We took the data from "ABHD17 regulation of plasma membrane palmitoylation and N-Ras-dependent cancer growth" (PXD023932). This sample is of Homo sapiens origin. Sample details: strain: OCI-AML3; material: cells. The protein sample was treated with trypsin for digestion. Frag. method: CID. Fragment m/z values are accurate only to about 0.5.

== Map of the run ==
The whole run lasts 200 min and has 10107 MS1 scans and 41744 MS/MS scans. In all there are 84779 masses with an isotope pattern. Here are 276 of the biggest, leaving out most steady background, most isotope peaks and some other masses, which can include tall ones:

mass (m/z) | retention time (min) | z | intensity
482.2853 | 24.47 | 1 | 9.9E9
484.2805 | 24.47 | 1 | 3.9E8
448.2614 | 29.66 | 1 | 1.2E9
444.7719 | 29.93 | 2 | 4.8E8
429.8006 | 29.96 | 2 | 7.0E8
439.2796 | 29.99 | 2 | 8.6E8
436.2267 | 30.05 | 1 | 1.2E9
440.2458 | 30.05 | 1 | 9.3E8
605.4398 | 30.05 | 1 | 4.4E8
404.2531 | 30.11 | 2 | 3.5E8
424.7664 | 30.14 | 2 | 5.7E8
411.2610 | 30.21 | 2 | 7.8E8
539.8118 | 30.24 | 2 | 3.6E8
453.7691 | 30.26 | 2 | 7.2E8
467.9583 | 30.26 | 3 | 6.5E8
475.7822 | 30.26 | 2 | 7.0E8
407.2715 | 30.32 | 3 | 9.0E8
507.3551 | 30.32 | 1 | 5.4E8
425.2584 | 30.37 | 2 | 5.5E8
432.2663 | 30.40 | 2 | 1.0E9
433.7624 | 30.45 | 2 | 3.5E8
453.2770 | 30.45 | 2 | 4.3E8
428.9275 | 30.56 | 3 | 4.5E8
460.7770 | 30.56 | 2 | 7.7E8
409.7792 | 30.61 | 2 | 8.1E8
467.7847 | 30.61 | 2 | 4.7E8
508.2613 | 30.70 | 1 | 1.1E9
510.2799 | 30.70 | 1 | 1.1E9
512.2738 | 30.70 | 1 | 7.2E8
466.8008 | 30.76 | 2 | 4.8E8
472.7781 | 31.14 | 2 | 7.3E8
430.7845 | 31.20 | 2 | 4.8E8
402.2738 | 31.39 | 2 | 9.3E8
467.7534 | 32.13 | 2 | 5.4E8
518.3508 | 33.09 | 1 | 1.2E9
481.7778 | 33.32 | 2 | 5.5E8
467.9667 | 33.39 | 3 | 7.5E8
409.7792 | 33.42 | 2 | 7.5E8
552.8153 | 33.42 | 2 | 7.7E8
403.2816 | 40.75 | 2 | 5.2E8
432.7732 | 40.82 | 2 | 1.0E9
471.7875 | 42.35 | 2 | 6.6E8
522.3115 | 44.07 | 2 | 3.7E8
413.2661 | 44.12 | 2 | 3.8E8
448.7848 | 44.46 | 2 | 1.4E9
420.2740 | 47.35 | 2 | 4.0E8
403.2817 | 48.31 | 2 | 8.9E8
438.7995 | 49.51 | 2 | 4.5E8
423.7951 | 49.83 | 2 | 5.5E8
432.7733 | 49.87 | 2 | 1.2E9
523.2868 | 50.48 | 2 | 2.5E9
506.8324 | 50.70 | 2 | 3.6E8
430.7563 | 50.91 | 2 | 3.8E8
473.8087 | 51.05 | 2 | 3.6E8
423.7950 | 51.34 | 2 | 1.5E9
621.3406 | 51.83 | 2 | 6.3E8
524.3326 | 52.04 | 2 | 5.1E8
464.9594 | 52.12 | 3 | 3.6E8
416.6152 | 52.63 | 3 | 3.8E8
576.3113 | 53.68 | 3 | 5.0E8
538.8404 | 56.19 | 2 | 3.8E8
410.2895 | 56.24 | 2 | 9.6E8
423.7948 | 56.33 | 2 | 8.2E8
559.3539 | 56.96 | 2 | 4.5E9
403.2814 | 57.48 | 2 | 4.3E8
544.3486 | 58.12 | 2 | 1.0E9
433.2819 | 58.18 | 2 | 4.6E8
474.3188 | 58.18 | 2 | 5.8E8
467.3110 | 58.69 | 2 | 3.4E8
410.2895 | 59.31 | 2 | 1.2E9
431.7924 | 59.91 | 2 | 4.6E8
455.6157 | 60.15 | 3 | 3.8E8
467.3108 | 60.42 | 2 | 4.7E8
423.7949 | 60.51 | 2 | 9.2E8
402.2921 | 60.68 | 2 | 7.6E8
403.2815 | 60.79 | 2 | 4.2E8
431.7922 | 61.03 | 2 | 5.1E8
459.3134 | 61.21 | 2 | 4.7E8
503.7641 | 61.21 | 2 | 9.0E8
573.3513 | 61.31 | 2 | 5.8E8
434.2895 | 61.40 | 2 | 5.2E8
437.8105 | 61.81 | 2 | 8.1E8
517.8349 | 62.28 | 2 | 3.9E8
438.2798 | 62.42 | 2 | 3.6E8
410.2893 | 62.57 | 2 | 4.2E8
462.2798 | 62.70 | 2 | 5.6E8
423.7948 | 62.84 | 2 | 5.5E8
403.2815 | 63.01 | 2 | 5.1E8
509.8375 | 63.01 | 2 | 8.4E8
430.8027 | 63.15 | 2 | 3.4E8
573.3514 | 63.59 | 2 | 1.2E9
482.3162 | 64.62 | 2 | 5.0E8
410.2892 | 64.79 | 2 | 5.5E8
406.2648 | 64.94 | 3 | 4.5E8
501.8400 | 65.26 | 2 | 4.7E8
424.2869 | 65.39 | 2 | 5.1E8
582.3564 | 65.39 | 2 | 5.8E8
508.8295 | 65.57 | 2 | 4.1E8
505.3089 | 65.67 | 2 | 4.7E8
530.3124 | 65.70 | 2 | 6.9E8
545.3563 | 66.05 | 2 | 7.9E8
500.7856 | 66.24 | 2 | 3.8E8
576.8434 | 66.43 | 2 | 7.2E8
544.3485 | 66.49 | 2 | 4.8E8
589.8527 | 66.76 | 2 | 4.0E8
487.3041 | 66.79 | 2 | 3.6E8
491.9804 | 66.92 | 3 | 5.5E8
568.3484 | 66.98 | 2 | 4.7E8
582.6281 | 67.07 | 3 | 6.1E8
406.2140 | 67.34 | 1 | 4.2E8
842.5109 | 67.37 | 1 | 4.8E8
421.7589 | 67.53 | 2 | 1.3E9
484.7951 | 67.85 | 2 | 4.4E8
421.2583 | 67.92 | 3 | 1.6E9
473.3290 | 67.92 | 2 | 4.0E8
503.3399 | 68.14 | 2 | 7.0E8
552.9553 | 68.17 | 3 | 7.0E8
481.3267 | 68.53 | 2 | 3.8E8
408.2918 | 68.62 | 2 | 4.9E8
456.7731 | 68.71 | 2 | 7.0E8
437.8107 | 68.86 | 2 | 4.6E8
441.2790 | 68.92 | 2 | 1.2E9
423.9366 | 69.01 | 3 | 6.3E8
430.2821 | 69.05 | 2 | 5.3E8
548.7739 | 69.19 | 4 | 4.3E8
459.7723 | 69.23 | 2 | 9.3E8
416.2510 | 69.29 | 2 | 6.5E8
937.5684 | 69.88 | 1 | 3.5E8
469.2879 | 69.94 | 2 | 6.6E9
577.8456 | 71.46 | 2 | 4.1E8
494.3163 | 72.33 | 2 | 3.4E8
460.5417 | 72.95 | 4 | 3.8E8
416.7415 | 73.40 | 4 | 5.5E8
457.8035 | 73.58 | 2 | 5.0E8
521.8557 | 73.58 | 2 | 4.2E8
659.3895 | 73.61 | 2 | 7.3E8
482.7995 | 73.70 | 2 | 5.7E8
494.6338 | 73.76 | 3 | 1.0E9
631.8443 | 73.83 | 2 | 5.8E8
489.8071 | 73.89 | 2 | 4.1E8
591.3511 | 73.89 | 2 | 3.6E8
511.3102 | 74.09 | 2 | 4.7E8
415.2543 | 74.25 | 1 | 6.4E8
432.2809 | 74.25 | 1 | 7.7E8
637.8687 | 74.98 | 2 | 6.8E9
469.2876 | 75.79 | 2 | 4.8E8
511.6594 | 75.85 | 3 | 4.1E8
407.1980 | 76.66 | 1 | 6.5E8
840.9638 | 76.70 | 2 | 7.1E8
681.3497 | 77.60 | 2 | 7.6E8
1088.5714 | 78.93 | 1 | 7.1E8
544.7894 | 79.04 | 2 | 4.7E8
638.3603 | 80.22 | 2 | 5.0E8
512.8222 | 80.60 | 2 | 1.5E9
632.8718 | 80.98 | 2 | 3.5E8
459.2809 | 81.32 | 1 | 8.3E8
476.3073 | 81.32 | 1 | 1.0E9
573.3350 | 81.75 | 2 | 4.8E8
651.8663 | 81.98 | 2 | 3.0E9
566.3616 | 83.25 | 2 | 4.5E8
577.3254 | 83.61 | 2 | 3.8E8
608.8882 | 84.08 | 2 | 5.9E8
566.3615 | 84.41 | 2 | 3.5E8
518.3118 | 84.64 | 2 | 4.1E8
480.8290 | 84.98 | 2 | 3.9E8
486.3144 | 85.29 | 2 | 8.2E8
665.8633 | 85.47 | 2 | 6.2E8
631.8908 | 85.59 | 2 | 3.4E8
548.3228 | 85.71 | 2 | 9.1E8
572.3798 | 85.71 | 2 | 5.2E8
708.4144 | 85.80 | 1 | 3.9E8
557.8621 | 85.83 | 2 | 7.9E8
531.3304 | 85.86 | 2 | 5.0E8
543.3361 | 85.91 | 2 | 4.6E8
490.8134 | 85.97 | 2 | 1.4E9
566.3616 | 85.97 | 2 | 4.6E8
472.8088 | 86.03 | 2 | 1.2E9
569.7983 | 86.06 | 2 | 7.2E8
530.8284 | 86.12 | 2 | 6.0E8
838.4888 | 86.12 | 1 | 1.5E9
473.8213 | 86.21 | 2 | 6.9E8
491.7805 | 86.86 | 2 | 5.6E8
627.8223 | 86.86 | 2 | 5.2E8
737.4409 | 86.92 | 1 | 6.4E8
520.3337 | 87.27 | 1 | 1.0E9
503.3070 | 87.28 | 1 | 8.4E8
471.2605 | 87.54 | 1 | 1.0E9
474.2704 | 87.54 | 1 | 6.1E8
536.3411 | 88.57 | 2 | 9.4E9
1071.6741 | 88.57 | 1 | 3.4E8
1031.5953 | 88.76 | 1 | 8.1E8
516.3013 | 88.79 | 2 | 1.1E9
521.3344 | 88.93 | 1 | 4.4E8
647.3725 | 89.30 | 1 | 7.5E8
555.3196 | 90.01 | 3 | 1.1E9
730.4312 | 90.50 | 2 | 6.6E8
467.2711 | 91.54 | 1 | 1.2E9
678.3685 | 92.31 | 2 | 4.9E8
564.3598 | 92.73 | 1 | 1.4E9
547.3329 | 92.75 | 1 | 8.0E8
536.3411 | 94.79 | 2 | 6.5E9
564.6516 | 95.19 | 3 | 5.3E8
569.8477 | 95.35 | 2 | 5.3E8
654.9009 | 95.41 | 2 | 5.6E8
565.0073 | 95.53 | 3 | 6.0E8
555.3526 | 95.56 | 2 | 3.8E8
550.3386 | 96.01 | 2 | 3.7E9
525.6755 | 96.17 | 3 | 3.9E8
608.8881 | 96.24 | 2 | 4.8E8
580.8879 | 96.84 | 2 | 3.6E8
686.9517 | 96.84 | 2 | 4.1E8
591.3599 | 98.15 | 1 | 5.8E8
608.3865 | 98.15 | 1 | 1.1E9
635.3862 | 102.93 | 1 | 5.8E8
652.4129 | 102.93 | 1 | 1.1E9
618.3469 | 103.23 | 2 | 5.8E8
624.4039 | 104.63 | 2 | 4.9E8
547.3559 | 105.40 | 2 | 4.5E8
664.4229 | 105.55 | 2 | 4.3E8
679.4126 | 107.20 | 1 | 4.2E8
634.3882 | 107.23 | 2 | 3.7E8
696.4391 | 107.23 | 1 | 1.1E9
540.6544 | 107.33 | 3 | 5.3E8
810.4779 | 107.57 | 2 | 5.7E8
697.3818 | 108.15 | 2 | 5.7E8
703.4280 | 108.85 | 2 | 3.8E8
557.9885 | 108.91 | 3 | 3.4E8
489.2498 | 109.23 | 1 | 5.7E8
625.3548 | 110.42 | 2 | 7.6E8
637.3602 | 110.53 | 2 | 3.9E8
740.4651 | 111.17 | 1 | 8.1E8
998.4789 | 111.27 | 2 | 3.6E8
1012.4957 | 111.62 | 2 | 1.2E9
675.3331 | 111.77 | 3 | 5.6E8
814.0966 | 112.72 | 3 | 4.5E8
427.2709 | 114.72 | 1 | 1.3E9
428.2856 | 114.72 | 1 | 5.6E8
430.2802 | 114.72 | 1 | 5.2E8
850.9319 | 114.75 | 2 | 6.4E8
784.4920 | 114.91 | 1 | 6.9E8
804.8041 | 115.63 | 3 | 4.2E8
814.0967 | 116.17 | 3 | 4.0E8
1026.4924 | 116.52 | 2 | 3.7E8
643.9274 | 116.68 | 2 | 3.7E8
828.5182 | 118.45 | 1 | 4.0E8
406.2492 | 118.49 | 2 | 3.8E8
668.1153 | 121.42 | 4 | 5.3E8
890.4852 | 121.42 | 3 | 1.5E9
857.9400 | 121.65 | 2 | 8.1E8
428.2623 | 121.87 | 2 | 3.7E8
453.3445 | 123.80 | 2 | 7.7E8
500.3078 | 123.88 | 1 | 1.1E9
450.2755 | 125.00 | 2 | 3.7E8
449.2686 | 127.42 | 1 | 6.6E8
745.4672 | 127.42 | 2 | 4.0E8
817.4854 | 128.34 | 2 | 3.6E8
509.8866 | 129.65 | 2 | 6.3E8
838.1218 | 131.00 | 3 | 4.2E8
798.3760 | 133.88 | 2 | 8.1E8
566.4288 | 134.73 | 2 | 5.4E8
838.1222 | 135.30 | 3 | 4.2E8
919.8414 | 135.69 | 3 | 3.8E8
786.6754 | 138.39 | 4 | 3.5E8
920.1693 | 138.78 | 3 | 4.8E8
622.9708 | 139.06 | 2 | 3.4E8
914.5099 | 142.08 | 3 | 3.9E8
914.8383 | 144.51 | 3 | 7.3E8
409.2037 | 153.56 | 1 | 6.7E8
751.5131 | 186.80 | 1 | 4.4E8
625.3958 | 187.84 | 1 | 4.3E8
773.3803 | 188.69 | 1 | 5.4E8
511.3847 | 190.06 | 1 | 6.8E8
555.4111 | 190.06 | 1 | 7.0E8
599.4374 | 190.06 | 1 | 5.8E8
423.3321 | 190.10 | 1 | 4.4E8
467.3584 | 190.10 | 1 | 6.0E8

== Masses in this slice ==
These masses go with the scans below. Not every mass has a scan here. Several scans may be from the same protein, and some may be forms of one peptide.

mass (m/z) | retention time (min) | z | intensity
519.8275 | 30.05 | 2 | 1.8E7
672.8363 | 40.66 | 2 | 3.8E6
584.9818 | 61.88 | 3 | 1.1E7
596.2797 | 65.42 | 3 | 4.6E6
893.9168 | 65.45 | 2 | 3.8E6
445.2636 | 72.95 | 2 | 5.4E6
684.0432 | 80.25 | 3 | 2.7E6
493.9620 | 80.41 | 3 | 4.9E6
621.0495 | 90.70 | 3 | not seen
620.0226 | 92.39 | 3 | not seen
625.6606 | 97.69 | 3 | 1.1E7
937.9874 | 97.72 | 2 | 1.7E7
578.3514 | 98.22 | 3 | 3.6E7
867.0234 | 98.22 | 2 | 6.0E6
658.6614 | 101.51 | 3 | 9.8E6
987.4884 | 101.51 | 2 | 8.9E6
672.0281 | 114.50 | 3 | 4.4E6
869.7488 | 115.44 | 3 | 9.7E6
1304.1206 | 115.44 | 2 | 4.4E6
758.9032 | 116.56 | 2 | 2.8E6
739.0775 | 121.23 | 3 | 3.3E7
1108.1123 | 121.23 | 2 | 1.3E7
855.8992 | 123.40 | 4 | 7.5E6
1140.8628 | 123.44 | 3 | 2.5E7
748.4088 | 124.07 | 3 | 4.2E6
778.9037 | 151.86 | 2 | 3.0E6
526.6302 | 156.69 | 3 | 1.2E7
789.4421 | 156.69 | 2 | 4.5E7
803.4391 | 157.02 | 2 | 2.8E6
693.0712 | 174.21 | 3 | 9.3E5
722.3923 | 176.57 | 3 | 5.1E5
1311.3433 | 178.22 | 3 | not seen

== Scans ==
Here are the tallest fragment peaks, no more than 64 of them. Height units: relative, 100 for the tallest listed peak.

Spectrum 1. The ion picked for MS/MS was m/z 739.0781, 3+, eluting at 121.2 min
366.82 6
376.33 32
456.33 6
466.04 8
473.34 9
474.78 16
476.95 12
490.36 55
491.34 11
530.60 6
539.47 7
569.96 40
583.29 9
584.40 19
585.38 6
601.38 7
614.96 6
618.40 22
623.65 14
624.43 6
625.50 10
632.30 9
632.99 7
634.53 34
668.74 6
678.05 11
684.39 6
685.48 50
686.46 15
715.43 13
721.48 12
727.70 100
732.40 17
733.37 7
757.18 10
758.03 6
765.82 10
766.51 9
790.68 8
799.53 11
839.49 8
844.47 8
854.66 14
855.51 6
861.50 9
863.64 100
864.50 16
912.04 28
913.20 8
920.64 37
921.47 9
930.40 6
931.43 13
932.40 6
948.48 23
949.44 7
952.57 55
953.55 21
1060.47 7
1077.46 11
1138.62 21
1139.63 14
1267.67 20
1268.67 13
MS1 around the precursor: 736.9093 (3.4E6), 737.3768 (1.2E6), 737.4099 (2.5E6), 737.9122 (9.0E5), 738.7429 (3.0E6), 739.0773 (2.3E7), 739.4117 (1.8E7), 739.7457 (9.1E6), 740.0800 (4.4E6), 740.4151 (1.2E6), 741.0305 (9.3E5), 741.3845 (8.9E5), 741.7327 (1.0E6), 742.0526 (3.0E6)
Assignments:
366.82: y4(2+)
376.33: y1
456.33: b2
474.78: y6(2+)
476.95: b7(2+)
490.36: y2
491.34: y2 isotope
539.47: y7(2+)
569.96: b8(2+)
584.40: b3
585.38: b3 isotope
601.38: y3-17
618.40: y3
625.50: b9-18(2+)
632.30: y8(2+)
634.53: b9(2+)
678.05: b10(2+)
685.48: b4
686.46: b4 isotope
715.43: y4-17
732.40: y4
765.82: y11(2+)
799.53: b12(2+)
839.49: b6
844.47: y5-17
854.66: b13-18(2+)
861.50: y5
863.64: b13(2+)
920.64: b14(2+)
930.40: y6-18
931.43: y6-17
932.40: y6-17 isotope
948.48: y6
949.44: y6 isotope
952.57: b7
953.55: b7 isotope
1060.47: y7-17
1077.46: y7
1138.62: b8
1139.63: b8 isotope
1267.67: b9
1268.67: b9 isotope
Candidates, best first:
1. [+229.1629]-IIQTPGLWESENQNK[+229.1629] (0.99)
Source protein: Ras-related protein Rab-18 (RAB18, Q9NP72)

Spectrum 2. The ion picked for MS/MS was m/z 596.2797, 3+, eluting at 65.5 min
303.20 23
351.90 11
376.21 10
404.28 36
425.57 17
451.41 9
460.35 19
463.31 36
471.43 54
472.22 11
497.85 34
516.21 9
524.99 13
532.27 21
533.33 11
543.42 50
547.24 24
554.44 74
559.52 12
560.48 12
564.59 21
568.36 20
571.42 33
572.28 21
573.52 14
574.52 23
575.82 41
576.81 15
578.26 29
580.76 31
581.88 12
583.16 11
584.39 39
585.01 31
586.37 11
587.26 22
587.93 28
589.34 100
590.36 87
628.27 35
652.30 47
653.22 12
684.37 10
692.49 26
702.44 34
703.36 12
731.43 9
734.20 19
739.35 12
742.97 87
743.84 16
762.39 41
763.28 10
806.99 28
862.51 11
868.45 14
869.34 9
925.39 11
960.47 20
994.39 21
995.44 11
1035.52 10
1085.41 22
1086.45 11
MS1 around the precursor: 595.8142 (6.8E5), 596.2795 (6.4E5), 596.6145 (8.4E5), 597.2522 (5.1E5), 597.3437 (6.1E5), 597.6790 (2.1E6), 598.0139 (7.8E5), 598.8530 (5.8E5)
Assignments:
303.20: y3
351.90: y7(2+)
404.28: y4
460.35: y9(2+)
463.31: b7(2+)
524.99: y10(2+)
532.27: y5
543.42: b8(2+)
568.36: y11(2+)
589.34: y6
628.27: b10(2+)
652.30: b4
653.22: b4 isotope
692.49: b11(2+)
702.44: y7
703.36: y7 isotope
739.35: b5
742.97: b12(2+)
762.39: b13-18(2+)
806.99: b14(2+)
862.51: y8
868.45: b6
869.34: b6 isotope
925.39: b7
1085.41: b8
1086.45: b8 isotope
Candidates, best first:
1. [+229.1629]-GDSYSEGC[+57.0215]LGQTGAR (0.99)
Source protein: Transmembrane protein 50A (TMEM50A, O95807)

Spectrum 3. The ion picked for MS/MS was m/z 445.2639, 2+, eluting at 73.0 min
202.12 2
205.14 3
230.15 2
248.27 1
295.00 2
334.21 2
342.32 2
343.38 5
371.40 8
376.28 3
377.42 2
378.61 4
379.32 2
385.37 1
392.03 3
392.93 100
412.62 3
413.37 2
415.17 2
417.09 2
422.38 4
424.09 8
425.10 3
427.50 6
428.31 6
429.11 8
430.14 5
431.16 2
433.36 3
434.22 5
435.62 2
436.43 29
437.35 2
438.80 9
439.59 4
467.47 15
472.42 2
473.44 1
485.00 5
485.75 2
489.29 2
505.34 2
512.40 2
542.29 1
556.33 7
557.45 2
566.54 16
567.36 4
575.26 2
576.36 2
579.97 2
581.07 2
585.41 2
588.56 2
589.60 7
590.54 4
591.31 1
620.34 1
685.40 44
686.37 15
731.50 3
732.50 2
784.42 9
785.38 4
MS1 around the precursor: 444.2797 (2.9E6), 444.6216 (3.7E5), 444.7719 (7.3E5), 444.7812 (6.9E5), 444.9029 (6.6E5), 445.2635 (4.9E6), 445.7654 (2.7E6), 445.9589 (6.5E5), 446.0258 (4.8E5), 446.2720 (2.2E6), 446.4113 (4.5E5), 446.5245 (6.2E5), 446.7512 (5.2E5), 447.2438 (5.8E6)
Assignments: none made
Candidates, best first: no peptide assigned

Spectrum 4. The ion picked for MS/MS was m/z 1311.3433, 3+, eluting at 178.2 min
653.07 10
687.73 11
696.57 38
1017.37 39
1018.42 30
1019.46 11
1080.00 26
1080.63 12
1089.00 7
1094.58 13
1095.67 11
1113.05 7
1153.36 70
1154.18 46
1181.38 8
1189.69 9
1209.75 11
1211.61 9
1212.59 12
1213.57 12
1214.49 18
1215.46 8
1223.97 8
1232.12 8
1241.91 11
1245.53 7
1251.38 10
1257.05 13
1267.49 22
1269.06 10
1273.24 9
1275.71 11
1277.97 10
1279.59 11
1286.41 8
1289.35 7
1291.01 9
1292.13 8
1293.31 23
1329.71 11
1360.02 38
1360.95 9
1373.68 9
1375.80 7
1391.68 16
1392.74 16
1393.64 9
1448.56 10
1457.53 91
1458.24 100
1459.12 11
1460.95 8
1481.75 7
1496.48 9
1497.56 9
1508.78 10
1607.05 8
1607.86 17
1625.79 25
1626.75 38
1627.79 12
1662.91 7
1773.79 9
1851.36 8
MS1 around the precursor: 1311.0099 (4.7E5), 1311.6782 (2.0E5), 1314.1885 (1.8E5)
Assignments:
653.07: b10(2+)
696.57: b11(2+)
1017.37: y9
1018.42: y9 isotope
1080.00: b19(2+)
1094.58: b8
1095.67: b8 isotope
1153.36: b20(2+)
1213.57: y11
1245.53: b22(2+)
1373.68: b11-18
1391.68: b11
1392.74: b11 isotope
1457.53: b26(2+)
1607.05: b29(2+)
1625.79: y15
Candidates, best first:
1. [+229.1629]-HLLSEPSTPLSPPGPGDVFFPSLDPVPDSPNFEVI picked at isotope +2 (0.70)
2. [+229.1629]-HLLSEPSTPLSPPGPGDVFFPSLDPVPDSPN[+0.9840]FEVI picked at isotope +1 (0.20)
Source protein: V-type immunoglobulin domain-containing suppressor of T-cell activation (VSIR, Q9H7M9)

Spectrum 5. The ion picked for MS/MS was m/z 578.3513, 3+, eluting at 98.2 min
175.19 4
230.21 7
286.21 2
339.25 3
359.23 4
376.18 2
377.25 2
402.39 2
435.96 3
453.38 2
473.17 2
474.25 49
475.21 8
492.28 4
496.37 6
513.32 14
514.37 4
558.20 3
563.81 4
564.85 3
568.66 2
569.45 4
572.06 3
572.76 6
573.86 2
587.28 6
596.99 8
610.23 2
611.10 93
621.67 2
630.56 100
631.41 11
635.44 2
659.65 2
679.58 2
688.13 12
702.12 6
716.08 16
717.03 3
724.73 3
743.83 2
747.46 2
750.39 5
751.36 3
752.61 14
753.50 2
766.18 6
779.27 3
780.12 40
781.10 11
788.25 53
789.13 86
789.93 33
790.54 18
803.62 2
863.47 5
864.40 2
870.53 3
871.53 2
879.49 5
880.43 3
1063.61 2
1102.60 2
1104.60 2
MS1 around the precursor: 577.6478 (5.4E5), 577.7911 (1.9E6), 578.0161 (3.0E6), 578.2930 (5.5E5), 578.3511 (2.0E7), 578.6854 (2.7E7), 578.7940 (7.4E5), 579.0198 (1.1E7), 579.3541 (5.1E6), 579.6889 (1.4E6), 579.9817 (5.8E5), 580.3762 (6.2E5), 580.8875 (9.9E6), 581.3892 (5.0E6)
Assignments:
175.19: y1
359.23: b1
435.96: y5(2+)
474.25: b2
475.21: b2 isotope
492.28: y6(2+)
513.32: y4
514.37: y4 isotope
587.28: b3
611.10: b6(2+)
630.56: y8(2+)
688.13: y9(2+)
716.08: b8(2+)
750.39: b4
751.36: b4 isotope
780.12: b9(2+)
863.47: b5
864.40: b5 isotope
870.53: y5
871.53: y5 isotope
Candidates, best first:
1. [+229.1629]-EDLYLK[+229.1629]PIQR (0.99)
Source protein: Elongation factor 2 (EEF2, P13639)

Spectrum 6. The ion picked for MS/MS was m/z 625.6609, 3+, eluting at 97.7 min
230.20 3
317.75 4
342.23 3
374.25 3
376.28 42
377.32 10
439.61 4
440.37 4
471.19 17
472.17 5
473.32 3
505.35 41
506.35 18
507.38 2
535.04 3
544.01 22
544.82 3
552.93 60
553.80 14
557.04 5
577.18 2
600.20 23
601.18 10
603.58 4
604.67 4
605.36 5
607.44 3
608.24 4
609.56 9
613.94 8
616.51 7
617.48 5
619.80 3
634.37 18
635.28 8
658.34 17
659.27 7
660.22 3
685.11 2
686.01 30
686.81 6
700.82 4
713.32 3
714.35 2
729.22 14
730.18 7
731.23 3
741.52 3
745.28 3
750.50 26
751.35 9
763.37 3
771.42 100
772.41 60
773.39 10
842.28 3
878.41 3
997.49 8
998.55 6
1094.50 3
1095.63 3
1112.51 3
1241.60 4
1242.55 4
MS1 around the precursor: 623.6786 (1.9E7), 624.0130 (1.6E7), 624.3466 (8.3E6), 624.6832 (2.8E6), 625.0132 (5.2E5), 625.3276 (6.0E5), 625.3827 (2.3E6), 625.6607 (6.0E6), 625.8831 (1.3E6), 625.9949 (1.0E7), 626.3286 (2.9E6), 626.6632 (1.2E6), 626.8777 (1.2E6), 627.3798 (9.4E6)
Assignments:
317.75: y3(2+)
376.28: y1
377.32: y1 isotope
505.35: y2
506.35: y2 isotope
544.01: y7-18(2+)
552.93: y7(2+)
600.20: y8-18(2+)
609.56: y8(2+)
634.37: y3
635.28: y3 isotope
658.34: b4
659.27: b4 isotope
686.01: b10(2+)
750.50: b11(2+)
763.37: y4
771.42: b5
772.41: b5 isotope
878.41: y5
997.49: b7
998.55: b7 isotope
1112.51: b8
1241.60: b9
1242.55: b9 isotope
Candidates, best first:
1. [+229.1629]-EGLELPEDEEEK[+229.1629] (0.99)
Source protein: Heat shock protein HSP 90-beta (HSP90AB1, P08238) (or a close relative)

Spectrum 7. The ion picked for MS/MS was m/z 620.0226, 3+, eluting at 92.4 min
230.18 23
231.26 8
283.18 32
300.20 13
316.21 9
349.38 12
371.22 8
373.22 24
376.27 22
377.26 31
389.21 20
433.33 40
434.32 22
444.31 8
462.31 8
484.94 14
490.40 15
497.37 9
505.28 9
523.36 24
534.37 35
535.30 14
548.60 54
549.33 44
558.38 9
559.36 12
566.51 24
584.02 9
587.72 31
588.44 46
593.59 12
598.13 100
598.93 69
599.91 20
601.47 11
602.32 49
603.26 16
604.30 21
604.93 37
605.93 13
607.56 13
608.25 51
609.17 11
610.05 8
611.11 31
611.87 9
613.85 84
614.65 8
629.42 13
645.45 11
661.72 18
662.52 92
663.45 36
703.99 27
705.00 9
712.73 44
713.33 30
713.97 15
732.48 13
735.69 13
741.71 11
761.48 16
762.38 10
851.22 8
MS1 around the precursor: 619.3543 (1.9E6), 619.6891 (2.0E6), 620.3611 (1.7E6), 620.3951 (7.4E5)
Assignments:
376.27: y1
433.33: y2
523.36: b3
534.37: y3
535.30: y3 isotope
548.60: b8(2+)
566.51: y8(2+)
598.13: b9(2+)
645.45: y4-17
662.52: y4
663.45: y4 isotope
712.73: b11(2+)
761.48: y5
762.38: y5 isotope
Candidates, best first:
1. [+229.1629]-VHGAMELQVQTGK[+229.1629] picked at isotope +2 (0.98)
Source protein: V-type immunoglobulin domain-containing suppressor of T-cell activation (VSIR, Q9H7M9)

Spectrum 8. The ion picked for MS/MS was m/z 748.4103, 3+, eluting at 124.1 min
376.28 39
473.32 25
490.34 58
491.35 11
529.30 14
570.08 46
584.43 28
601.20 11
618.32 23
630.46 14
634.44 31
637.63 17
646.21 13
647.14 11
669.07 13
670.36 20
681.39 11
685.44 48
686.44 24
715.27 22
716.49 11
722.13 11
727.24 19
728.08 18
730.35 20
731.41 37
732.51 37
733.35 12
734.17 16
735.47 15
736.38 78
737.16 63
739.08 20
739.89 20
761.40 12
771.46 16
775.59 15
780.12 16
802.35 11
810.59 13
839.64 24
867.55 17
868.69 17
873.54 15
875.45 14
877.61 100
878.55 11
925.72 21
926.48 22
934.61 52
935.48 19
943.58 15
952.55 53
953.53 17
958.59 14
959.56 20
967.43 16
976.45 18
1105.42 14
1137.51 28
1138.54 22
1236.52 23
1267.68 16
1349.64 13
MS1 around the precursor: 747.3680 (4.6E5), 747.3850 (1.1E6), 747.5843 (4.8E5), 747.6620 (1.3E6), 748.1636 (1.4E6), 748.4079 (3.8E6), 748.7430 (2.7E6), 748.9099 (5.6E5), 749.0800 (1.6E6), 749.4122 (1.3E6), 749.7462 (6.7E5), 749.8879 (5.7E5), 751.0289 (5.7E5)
Relative to scan 1, the neutral mass is about 28.00 Da heavier. The peaks in common include that scan's b6, b7, b8(2+), b9, b9(2+), y1, y2 and y3. Shifted by that mass, divided by the ion's charge: that scan's b13(2+) to 877.61, b14(2+) to 934.61, y6 to 976.45, y7 to 1105.42, y8(2+) to 646.21.
Assignments:
376.28: y1
473.32: y2-17
490.34: y2
491.35: y2 isotope
570.08: b8(2+)
584.43: b3
618.32: y3
634.44: b9(2+)
646.21: y8(2+)
685.44: b4
686.44: b4 isotope
731.41: y10(2+)
780.12: y11(2+)
839.64: b6
868.69: b13-18(2+)
877.61: b13(2+)
925.72: b14-18(2+)
934.61: b14(2+)
952.55: b7
953.53: b7 isotope
959.56: y6-17
976.45: y6
1105.42: y7
1267.68: b9
Candidates, best first:
1. [+229.1629]-IIQTPGLWES[+27.9949]ENQNK[+229.1629] (0.90)
Source protein: Ras-related protein Rab-18 (RAB18, Q9NP72)

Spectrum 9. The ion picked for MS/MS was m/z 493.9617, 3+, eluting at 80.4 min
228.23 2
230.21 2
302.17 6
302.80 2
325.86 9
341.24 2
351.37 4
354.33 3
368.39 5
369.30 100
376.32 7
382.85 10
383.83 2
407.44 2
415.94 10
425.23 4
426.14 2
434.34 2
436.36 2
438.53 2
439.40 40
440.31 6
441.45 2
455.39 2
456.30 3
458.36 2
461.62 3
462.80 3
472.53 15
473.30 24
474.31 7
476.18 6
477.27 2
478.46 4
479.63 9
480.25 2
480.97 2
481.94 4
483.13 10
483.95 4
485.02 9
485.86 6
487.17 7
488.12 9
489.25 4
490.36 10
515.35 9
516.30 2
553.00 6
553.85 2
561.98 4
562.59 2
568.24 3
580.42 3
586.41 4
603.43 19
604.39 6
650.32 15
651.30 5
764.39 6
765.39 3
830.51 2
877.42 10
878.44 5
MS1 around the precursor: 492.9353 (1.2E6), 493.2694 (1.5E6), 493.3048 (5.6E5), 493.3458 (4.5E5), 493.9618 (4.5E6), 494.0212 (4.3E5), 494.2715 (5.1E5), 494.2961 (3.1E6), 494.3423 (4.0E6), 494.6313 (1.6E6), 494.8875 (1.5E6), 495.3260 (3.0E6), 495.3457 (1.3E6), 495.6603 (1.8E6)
Assignments:
325.86: b3(2+)
376.32: y1
415.94: y5(2+)
439.40: b5(2+)
472.53: y6(2+)
488.12: prec-18(3+)
650.32: b3
651.30: b3 isotope
830.51: y5
Candidates, best first:
1. [+229.1629]-M[+15.9949]C[+57.0215]LDILLK[+229.1629] (0.90)
Source protein: Serine/threonine-protein phosphatase 2A regulatory subunit B'' subunit alpha (PPP2R3A, Q06190)

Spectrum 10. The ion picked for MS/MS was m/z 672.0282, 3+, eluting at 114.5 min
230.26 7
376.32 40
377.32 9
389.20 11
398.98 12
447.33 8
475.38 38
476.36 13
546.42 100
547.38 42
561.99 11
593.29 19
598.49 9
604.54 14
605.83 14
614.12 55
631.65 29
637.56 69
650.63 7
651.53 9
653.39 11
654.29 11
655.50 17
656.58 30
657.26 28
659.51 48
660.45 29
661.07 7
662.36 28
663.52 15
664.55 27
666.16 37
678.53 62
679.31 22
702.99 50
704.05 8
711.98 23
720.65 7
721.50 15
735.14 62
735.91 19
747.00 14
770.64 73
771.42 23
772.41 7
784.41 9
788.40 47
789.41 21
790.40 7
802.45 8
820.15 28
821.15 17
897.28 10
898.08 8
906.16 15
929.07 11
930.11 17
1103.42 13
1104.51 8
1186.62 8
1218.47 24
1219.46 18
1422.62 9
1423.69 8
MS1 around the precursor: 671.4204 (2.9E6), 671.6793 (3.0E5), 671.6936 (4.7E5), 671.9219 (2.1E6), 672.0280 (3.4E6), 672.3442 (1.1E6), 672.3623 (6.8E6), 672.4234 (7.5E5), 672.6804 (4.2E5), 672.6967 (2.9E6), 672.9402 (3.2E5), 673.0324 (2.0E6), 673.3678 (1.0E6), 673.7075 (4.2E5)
Assignments:
376.32: y1
377.32: y1 isotope
398.98: y5(2+)
475.38: y2
476.36: y2 isotope
546.42: y3
547.38: y3 isotope
614.12: y8(2+)
659.51: y4
662.36: y9-18(2+)
666.16: prec-18(3+)
678.53: b9(2+)
735.14: b10(2+)
770.64: b11(2+)
788.40: b5
789.41: b5 isotope
820.15: b12(2+)
1103.42: b7
1104.51: b7 isotope
1218.47: b8
1219.46: b8 isotope
Candidates, best first:
1. [+229.1629]-S[+27.9949]LTNDWEDHLAVK[+229.1629] (0.50)
2. [+229.1629]-SLT[+27.9949]NDWEDHLAVK[+229.1629] (0.35)
Source protein: Heat shock protein HSP 90-beta (HSP90AB1, P08238) (or a close relative)

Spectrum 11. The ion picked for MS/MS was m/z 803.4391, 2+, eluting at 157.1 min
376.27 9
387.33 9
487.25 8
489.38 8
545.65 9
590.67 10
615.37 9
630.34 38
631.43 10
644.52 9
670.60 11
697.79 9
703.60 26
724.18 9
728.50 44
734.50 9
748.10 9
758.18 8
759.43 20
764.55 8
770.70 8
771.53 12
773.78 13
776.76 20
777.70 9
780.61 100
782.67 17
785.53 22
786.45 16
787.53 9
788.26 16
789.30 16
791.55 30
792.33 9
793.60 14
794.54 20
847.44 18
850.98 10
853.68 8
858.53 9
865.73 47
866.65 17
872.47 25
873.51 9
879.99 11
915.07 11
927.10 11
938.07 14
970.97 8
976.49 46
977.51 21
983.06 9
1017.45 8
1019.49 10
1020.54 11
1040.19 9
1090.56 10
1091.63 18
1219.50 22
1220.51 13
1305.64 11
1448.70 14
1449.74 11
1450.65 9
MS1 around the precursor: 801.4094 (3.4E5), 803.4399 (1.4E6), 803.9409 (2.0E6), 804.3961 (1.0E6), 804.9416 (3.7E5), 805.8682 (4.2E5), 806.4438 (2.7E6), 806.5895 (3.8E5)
Assignments:
387.33: y3
487.25: a3
630.34: b4
631.43: b4 isotope
734.50: y6
759.43: b5
794.54: prec-18(2+)
847.44: y7
872.47: b6
873.51: b6 isotope
976.49: y8
977.51: y8 isotope
1019.49: b7
1090.56: b8
1091.63: y9
1219.50: b9
1220.51: b9 isotope
1305.64: y11
Candidates, best first:
1. [+229.1629]-AS[+27.9949]VDELFAEIVR (0.85)
Source protein: Ras-related protein Rap-2b (RAP2B, P61225)

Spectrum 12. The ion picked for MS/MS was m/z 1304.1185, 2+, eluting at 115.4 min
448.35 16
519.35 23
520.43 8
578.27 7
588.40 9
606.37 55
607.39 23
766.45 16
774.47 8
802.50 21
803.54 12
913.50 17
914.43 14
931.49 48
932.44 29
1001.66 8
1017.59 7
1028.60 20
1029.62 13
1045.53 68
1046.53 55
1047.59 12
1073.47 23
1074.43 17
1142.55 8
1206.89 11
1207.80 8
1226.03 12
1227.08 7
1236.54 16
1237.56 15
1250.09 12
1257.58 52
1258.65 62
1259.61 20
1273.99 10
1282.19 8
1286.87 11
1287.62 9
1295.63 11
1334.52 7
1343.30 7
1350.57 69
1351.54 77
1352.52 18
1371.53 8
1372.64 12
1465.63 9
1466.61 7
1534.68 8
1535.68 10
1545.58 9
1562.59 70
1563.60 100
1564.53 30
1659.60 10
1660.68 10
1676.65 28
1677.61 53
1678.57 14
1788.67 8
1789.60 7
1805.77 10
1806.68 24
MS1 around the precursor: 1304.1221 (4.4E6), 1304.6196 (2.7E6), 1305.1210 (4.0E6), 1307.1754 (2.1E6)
Assignments:
448.35: b2
519.35: b3
520.43: b3 isotope
578.27: a4
588.40: b4-18 or y3-18
606.37: y3 or b4
766.45: y4
774.47: a6
802.50: b6
803.54: b6 isotope
913.50: b7-18 or y5
931.49: b7
932.44: b7 isotope
1001.66: y14(2+)
1017.59: a8
1028.60: b8-17
1029.62: b8-17 isotope
1045.53: b8
1046.53: b8 isotope
1073.47: y6
1074.43: y6 isotope
1142.55: b9
1236.54: y7
1237.56: y7 isotope
1257.58: b10
1350.57: y8
1371.53: b11
1465.63: y9
1466.61: y9 isotope
1534.68: b12
1535.68: b12 isotope
1545.58: y10-17
1562.59: y10
1659.60: y11-17
1660.68: y11-17 isotope
1676.65: y11
1788.67: y12-17
1789.60: y12-17 isotope
1805.77: y12
Candidates, best first:
1. [+229.1629]-AFASPVENPDNYC[+57.0215]FC[+57.0215]TEK[+229.1629] (0.99)
Source protein: Platelet glycoprotein 4 (CD36, P16671)

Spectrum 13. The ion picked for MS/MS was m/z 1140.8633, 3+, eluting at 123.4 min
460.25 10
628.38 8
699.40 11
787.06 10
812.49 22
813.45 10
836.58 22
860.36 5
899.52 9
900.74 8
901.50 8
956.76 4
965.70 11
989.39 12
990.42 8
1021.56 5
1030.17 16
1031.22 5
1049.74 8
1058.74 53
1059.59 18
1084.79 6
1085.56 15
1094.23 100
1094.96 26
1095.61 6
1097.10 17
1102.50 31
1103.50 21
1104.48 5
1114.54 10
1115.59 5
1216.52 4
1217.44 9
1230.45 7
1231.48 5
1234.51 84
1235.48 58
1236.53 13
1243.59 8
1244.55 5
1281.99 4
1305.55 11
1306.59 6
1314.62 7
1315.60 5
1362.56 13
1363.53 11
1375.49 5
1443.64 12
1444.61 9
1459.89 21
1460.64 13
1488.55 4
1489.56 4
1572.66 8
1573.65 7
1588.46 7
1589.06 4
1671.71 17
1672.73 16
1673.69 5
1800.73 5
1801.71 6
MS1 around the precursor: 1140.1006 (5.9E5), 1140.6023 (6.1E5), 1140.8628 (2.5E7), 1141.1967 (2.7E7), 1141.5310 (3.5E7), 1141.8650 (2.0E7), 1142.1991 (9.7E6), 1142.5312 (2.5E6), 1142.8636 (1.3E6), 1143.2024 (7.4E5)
Assignments:
460.25: b2
628.38: b4
699.40: b5
787.06: b13(2+)
812.49: b6
813.45: b6 isotope
836.58: b14(2+)
899.52: b7
965.70: b16(2+)
1030.17: b17(2+)
1058.74: b18(2+)
1094.23: b19(2+)
1114.54: b9
1115.59: b9 isotope
1216.52: y10-18
1217.44: y10-17
1234.51: y10
1235.48: y10 isotope
1243.59: b10
1244.55: b10 isotope
1281.99: b22(2+)
1305.55: y11
1306.59: y11 isotope
1314.62: b11
1315.60: b11 isotope
1362.56: y12
1363.53: y12 isotope
1443.64: b12
1444.61: b12 isotope
1459.89: b25(2+)
1572.66: b13
1573.65: b13 isotope
1588.46: b27(2+)
1671.71: b14
1672.73: b14 isotope
1800.73: b15
1801.71: b15 isotope
Candidates, best first:
1. [+229.1629]-TEPAALSSQEAEEVEEEGAPDYENLQELN (0.99)
Source protein: Linker for activation of T-cells family member 1 (LAT, O43561)

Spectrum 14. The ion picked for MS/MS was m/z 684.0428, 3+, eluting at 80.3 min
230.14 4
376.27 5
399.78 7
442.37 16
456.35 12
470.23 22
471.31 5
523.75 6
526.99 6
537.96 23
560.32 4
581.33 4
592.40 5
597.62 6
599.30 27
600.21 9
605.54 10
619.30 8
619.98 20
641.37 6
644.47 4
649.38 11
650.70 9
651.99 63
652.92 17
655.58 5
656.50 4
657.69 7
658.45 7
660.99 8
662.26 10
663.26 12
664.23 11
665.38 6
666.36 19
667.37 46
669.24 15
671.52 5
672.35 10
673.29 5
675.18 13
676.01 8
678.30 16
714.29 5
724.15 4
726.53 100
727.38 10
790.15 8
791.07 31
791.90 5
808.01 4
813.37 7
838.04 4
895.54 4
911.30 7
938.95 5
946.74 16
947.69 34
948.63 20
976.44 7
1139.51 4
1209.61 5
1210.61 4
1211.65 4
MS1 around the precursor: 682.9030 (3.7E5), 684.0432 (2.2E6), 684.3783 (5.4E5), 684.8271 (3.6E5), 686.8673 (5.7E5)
Assignments:
399.78: b4(2+)
456.35: b5(2+)
470.23: y4
471.31: y4 isotope
537.96: b6(2+)
581.33: y5-18
599.30: y5
600.21: y5 isotope
619.30: b7(2+)
644.47: b2
655.58: y11(2+)
669.24: b8(2+)
678.30: prec-18(3+)
714.29: y6
726.53: b9(2+)
791.07: b10(2+)
813.37: y7
976.44: y8
1139.51: y9
Candidates, best first:
1. [+229.1629]-K[+229.1629]GPGLYYVDEHGTR (0.99)
Source protein: Proteasome subunit beta type-8 (PSMB8, P28062)

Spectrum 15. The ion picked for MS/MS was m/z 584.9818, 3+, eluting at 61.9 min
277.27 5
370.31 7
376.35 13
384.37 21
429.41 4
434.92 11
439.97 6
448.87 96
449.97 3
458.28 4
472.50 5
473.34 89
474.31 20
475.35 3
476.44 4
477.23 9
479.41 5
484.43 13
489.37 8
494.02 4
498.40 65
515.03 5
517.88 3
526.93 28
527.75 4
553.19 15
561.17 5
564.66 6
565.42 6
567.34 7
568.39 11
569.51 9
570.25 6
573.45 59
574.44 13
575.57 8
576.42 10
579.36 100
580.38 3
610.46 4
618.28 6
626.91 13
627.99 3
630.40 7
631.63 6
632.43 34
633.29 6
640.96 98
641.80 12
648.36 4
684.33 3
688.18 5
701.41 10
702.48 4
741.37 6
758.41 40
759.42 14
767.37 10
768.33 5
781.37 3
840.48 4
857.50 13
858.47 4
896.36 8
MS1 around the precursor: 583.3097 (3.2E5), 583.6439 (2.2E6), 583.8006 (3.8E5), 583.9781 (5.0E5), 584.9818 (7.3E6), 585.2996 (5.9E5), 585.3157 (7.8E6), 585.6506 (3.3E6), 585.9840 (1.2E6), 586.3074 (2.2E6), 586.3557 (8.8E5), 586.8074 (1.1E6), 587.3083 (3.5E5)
Assignments:
376.35: y1
384.37: y4(2+)
448.87: y5(2+)
477.23: y6(2+)
570.25: b3
579.36: prec-18(3+)
767.37: y4
768.33: y4 isotope
857.50: b6
858.47: b6 isotope
896.36: y5
Candidates, best first:
1. [+229.1629]-NIIVMGEM[+15.9949]EDK[+229.1629] (0.90)
Source protein: Cell migration-inducing and hyaluronan-binding protein (CEMIP, Q8WUJ3)

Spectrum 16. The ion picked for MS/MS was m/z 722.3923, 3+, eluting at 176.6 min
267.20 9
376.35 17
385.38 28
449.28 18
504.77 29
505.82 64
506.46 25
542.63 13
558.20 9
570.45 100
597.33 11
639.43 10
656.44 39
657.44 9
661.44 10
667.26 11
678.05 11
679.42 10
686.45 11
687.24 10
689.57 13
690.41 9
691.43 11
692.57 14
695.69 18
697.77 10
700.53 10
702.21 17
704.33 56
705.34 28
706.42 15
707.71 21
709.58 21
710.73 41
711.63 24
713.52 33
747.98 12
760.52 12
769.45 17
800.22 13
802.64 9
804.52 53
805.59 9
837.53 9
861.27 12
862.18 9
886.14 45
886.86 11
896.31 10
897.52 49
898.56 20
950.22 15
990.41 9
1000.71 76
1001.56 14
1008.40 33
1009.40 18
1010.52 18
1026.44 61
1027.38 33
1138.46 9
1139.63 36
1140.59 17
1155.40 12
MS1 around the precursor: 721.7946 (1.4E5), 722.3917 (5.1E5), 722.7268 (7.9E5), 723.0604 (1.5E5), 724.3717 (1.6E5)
Assignments:
267.20: y2
505.82: b7(2+)
558.20: y4
570.45: b8(2+)
656.44: b4
657.44: b4 isotope
747.98: b11(2+)
769.45: b5
800.22: y6
804.52: b12(2+)
886.14: b13(2+)
897.52: b6
898.56: b6 isotope
950.22: b14(2+)
1000.71: b15(2+)
1010.52: b7
1026.44: y8
1027.38: y8 isotope
1138.46: y9-17
1139.63: b8
1140.59: b8 isotope
1155.40: y9
Candidates, best first:
1. [+229.1629]-ALLELQLEPEELYQTF (0.99)
Source protein: Elongation factor 2 (EEF2, P13639)

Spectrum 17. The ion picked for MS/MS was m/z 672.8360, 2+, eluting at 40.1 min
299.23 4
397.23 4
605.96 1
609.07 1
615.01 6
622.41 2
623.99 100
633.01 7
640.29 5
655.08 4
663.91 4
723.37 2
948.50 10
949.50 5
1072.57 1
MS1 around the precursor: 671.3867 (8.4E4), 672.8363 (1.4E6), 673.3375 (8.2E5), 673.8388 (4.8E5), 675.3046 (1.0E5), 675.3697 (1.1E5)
Assignments:
397.23: b1
622.41: b3
623.99: prec-98(2+)
663.91: prec-18(2+)
723.37: y7
948.50: y9
949.50: y9 isotope
1072.57: b9-98
Candidates, best first:
1. [+229.1629]-S[+79.9663]PQPLGGSHR (0.80)
Source protein: Linker for activation of T-cells family member 1 (LAT, O43561), if the peptide is right

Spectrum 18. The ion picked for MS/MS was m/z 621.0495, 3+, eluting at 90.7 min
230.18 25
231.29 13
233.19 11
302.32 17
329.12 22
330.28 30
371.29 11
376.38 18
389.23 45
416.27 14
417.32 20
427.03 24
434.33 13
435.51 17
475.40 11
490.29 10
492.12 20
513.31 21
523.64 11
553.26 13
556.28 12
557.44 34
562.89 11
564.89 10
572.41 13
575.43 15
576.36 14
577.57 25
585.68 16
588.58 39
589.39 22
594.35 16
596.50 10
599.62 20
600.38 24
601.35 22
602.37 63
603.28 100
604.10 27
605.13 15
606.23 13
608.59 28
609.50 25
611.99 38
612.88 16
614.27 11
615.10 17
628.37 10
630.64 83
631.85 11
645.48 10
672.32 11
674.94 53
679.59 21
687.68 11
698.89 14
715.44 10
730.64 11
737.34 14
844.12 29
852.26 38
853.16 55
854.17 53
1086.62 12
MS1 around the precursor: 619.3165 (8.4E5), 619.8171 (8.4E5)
Against scan 5, this peptide measures about 128.09 Da heavier. Shared peaks include scan 5's y4 and y8(2+). Moved by the same mass, divided by the ion's charge: scan 5's b2 to 602.37 (b3 here), b3 to 715.44 (b4 here), b6(2+) to 674.94 (b7(2+) here), b9(2+) to 844.12 (b10(2+) here).
Assignments:
330.28: a1
416.27: y3
513.31: y4
602.37: b3
615.10: prec-18(3+)
630.64: y8(2+)
674.94: b7(2+)
715.44: b4
844.12: b10(2+)
Candidates, best first:
1. K[+229.1629]EDLYLK[+229.1629]PIQR (0.90)
Source protein: Elongation factor 2 (EEF2, P13639)

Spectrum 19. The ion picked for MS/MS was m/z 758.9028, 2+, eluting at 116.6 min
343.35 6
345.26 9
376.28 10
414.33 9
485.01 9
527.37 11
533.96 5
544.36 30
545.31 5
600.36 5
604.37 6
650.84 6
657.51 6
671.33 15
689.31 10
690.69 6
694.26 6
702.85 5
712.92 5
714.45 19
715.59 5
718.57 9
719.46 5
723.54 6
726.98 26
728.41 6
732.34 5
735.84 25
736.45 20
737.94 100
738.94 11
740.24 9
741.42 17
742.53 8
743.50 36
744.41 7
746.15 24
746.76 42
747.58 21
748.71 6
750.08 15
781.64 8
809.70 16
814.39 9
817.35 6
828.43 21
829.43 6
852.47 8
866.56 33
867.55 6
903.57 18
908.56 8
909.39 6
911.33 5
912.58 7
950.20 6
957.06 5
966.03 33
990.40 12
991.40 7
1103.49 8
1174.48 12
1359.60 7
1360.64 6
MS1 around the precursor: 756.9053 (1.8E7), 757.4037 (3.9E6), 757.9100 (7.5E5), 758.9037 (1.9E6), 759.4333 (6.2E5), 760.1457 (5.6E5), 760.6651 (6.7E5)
Assignments:
343.35: b1
345.26: y6(2+)
414.33: b2
527.37: b3
671.33: y6-18
689.31: y6
750.08: prec-18(2+)
828.43: b5
829.43: b5 isotope
990.40: y8
991.40: y8 isotope
1103.49: y9
1174.48: y10
Candidates, best first:
1. [+229.1629]-LAIWDT[+27.9949]AGQER (0.35)
Source protein: Ras-related protein Rab-18 (RAB18, Q9NP72) (or a close relative), if the peptide is right

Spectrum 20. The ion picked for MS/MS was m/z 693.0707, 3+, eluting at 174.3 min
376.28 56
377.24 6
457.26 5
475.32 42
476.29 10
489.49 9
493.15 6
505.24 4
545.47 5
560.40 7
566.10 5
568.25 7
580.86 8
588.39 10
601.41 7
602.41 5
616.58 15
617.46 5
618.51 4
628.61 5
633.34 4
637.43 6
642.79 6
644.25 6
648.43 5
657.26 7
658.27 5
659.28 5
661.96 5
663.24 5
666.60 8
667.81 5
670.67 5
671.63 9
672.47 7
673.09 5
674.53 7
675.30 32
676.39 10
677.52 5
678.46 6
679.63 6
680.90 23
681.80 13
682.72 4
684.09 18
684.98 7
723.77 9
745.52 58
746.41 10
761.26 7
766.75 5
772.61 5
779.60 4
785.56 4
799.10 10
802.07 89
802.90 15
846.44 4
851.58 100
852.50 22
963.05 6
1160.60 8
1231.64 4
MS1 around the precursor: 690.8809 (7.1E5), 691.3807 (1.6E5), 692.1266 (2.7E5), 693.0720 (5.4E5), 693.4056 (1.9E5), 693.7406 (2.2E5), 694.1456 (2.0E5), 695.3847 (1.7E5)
Assignments:
376.28: y1
377.24: y1 isotope
457.26: y2-18
475.32: y2
476.29: y2 isotope
580.86: b9(2+)
588.39: y3
616.58: b10(2+)
680.90: b11(2+)
745.52: b12(2+)
785.56: b6
802.07: b13(2+)
846.44: y5
851.58: b14(2+)
1160.60: b9
1231.64: b10
Candidates, best first:
1. [+229.1629]-LSGLNAFDIAEELVK[+229.1629] (0.90)
Source protein: Methyl-CpG-binding domain protein 3 (MBD3, O95983)

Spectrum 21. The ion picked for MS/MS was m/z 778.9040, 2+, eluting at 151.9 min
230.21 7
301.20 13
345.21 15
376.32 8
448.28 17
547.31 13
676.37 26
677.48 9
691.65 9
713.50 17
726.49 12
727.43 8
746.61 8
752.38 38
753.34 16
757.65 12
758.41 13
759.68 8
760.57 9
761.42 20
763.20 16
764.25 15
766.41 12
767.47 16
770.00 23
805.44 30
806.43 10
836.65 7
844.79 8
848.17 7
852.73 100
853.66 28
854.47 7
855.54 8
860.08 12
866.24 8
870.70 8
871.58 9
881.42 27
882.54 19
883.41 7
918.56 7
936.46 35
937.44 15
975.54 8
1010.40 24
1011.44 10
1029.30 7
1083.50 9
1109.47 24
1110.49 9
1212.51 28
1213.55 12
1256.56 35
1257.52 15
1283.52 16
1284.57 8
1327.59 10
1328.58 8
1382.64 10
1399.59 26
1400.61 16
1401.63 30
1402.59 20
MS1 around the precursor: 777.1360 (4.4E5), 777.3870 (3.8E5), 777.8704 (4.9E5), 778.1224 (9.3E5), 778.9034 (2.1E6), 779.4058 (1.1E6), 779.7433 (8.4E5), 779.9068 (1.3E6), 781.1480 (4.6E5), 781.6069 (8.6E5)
Assignments:
301.20: b1
345.21: y3
448.28: b2
547.31: b3
676.37: b4
677.48: b4 isotope
752.38: y6
753.34: y6 isotope
770.00: prec-18(2+)
805.44: b5
806.43: b5 isotope
881.42: y7
882.54: y7 isotope
918.56: b6-18
936.46: b6
937.44: b6 isotope
1010.40: y8
1011.44: y8 isotope
1083.50: b7
1109.47: y9
1110.49: y9 isotope
1212.51: b8
1213.55: b8 isotope
1256.56: y10
1257.52: y10 isotope
1283.52: b9
1284.57: b9 isotope
1382.64: b10
Candidates, best first:
1. [+229.1629]-AFVEEMFEAVR (0.99)
Source protein: Microfibril-associated glycoprotein 3 (MFAP3, P55082)

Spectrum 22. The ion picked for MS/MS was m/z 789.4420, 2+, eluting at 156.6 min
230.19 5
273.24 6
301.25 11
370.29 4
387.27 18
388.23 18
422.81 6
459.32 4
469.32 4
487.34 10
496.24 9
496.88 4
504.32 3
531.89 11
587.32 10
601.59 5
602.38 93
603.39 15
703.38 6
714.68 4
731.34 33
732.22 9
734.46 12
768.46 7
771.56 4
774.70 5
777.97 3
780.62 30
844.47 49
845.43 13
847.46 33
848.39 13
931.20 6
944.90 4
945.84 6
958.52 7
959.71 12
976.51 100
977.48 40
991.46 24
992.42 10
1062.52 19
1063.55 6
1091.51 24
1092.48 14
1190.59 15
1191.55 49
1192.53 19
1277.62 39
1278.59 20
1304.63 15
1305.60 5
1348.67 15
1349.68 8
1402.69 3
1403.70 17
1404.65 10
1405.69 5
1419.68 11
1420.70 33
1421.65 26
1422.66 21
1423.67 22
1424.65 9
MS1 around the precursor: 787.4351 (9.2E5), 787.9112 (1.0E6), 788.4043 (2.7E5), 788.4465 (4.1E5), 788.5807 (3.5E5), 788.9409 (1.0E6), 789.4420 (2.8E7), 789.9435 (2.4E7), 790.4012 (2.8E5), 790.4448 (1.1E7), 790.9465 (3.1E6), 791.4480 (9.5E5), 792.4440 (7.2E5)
Relative to scan 11, this peptide measures about 27.99 Da lighter. The peaks in common include that scan's y3, y6, y7, y8 and y9. Moved by the same mass: scan 11's b4 to 602.38, b5 to 731.34, b6 to 844.47, b7 to 991.46, b8 to 1062.52.
Assignments:
273.24: a1
301.25: b1
387.27: y3
388.23: b2
459.32: a3
469.32: b3-18
487.34: b3
587.32: y5
602.38: b4
603.39: b4 isotope
703.38: a5
731.34: b5
732.22: b5 isotope
734.46: y6
780.62: prec-18(2+)
844.47: b6
845.43: b6 isotope
847.46: y7
848.39: y7 isotope
958.52: y8-18
976.51: y8
977.48: y8 isotope
991.46: b7
992.42: b7 isotope
1062.52: b8
1063.55: b8 isotope
1091.51: y9
1092.48: y9 isotope
1190.59: y10
1191.55: b9
1192.53: b9 isotope
1277.62: y11
1278.59: y11 isotope
1304.63: b10
1305.60: b10 isotope
1403.70: b11
1404.65: b11 isotope
Candidates, best first:
1. [+229.1629]-ASVDELFAEIVR (0.99)
Source protein: Ras-related protein Rap-2b (RAP2B, P61225)

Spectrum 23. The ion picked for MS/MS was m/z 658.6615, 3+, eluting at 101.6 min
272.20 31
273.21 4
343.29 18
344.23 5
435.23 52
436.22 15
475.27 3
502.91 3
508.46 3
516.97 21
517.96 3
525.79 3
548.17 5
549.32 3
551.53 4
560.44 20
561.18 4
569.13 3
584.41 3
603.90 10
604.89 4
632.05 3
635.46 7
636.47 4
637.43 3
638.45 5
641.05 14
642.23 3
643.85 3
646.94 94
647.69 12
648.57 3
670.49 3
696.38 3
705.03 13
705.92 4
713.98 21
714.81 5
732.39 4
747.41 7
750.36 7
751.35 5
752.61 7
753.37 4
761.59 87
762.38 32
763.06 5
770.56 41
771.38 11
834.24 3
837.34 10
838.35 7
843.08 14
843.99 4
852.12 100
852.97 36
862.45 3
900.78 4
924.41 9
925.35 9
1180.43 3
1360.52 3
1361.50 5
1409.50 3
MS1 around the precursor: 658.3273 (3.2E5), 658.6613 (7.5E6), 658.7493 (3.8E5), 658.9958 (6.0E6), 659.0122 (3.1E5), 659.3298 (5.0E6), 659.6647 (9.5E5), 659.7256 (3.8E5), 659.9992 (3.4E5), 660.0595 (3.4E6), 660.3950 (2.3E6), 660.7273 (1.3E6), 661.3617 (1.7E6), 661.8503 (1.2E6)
Assignments:
272.20: y2
343.29: b1
435.23: y3
436.22: y3 isotope
516.97: b8-18(2+)
525.79: b8(2+)
560.44: b9-18(2+)
584.41: b4
603.90: b10-18(2+)
635.46: y5
670.49: b11(2+)
705.03: b12-18(2+)
713.98: b12(2+)
732.39: y6-18
747.41: b5
750.36: y6
761.59: b13-18(2+)
770.56: b13(2+)
837.34: y7
838.35: y7 isotope
843.08: b14-18(2+)
852.12: b14(2+)
862.45: b6
924.41: y8
Candidates, best first:
1. [+229.1629]-LPGSYDSTSSDSLYPR (0.90)
Source protein: Linker for activation of T-cells family member 1 (LAT, O43561)

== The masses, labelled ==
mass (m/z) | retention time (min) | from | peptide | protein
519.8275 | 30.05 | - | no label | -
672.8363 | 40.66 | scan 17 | [+229.1629]-S[+79.9663]PQPLGGSHR (uncertain) | LAT, if the peptide is right
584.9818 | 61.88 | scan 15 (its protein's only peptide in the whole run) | [+229.1629]-NIIVMGEM[+15.9949]EDK[+229.1629] | CEMIP (rests on one peptide)
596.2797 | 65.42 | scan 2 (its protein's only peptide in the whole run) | [+229.1629]-GDSYSEGC[+57.0215]LGQTGAR | TMEM50A (rests on one peptide)
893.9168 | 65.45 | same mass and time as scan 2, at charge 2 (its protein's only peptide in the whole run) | [+229.1629]-GDSYSEGC[+57.0215]LGQTGAR | TMEM50A (rests on one peptide)
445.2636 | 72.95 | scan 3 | no label | -
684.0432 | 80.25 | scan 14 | [+229.1629]-K[+229.1629]GPGLYYVDEHGTR | PSMB8
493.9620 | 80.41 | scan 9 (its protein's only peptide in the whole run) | [+229.1629]-M[+15.9949]C[+57.0215]LDILLK[+229.1629] | PPP2R3A (rests on one peptide)
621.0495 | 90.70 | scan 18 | K[+229.1629]EDLYLK[+229.1629]PIQR | EEF2
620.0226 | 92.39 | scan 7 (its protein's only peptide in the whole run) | [+229.1629]-VHGAMELQVQTGK[+229.1629] picked at isotope +2 | VSIR (rests on one peptide)
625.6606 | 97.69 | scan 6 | [+229.1629]-EGLELPEDEEEK[+229.1629] | HSP90AB1 (or a close relative)
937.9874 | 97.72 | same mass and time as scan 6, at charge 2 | [+229.1629]-EGLELPEDEEEK[+229.1629] | HSP90AB1 (or a close relative)
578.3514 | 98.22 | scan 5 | [+229.1629]-EDLYLK[+229.1629]PIQR | EEF2
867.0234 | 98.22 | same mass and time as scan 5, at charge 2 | [+229.1629]-EDLYLK[+229.1629]PIQR | EEF2
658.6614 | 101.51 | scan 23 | [+229.1629]-LPGSYDSTSSDSLYPR | LAT
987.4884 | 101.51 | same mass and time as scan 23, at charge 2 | [+229.1629]-LPGSYDSTSSDSLYPR | LAT
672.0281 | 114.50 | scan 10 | [+229.1629]-S[+27.9949]LTNDWEDHLAVK[+229.1629] (site uncertain) | HSP90AB1 (or a close relative)
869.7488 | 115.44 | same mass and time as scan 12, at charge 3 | [+229.1629]-AFASPVENPDNYC[+57.0215]FC[+57.0215]TEK[+229.1629] | CD36
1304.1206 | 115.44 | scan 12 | [+229.1629]-AFASPVENPDNYC[+57.0215]FC[+57.0215]TEK[+229.1629] | CD36
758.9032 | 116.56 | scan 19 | [+229.1629]-LAIWDT[+27.9949]AGQER (only a guess) | RAB18 (or a close relative), if the peptide is right
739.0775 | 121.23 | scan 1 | [+229.1629]-IIQTPGLWESENQNK[+229.1629] | RAB18
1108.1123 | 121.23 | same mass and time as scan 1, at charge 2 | [+229.1629]-IIQTPGLWESENQNK[+229.1629] | RAB18
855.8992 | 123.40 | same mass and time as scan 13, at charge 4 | [+229.1629]-TEPAALSSQEAEEVEEEGAPDYENLQELN | LAT
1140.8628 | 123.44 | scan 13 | [+229.1629]-TEPAALSSQEAEEVEEEGAPDYENLQELN | LAT
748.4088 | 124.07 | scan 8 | [+229.1629]-IIQTPGLWES[+27.9949]ENQNK[+229.1629] | RAB18
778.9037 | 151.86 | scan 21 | [+229.1629]-AFVEEMFEAVR | MFAP3
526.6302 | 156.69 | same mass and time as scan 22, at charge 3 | [+229.1629]-ASVDELFAEIVR | RAP2B
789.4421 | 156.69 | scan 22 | [+229.1629]-ASVDELFAEIVR | RAP2B
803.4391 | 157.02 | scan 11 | [+229.1629]-AS[+27.9949]VDELFAEIVR | RAP2B
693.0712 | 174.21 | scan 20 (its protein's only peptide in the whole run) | [+229.1629]-LSGLNAFDIAEELVK[+229.1629] | MBD3 (rests on one peptide)
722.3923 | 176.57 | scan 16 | [+229.1629]-ALLELQLEPEELYQTF | EEF2
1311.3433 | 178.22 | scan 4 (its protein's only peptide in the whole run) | [+229.1629]-HLLSEPSTPLSPPGPGDVFFPSLDPVPDSPNFEVI picked at isotope +2 (uncertain) | VSIR (rests on one peptide)

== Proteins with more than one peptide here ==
- Scans 4 and 7: 2 peptides of V-type immunoglobulin domain-containing suppressor of T-cell activation (VSIR, Q9H7M9). These scans cover residues 160-172 and 277-311 of its 311 residues.
- Scans 5, 16 and 18: 3 peptides of Elongation factor 2 (EEF2, P13639). These scans cover residues 163-178 and 439-449 of its 858 residues.
- Scans 6 and 10: 2 peptides of Heat shock protein HSP 90-beta (HSP90AB1, P08238). These scans cover residues 307-319 and 539-550 of its 724 residues. Each could also come from a close relative.
- Scans 13 and 23: 2 peptides of Linker for activation of T-cells family member 1 (LAT, O43561). These scans cover residues 32-47 and 234-262 of its 262 residues. Scan 17 may belong here too.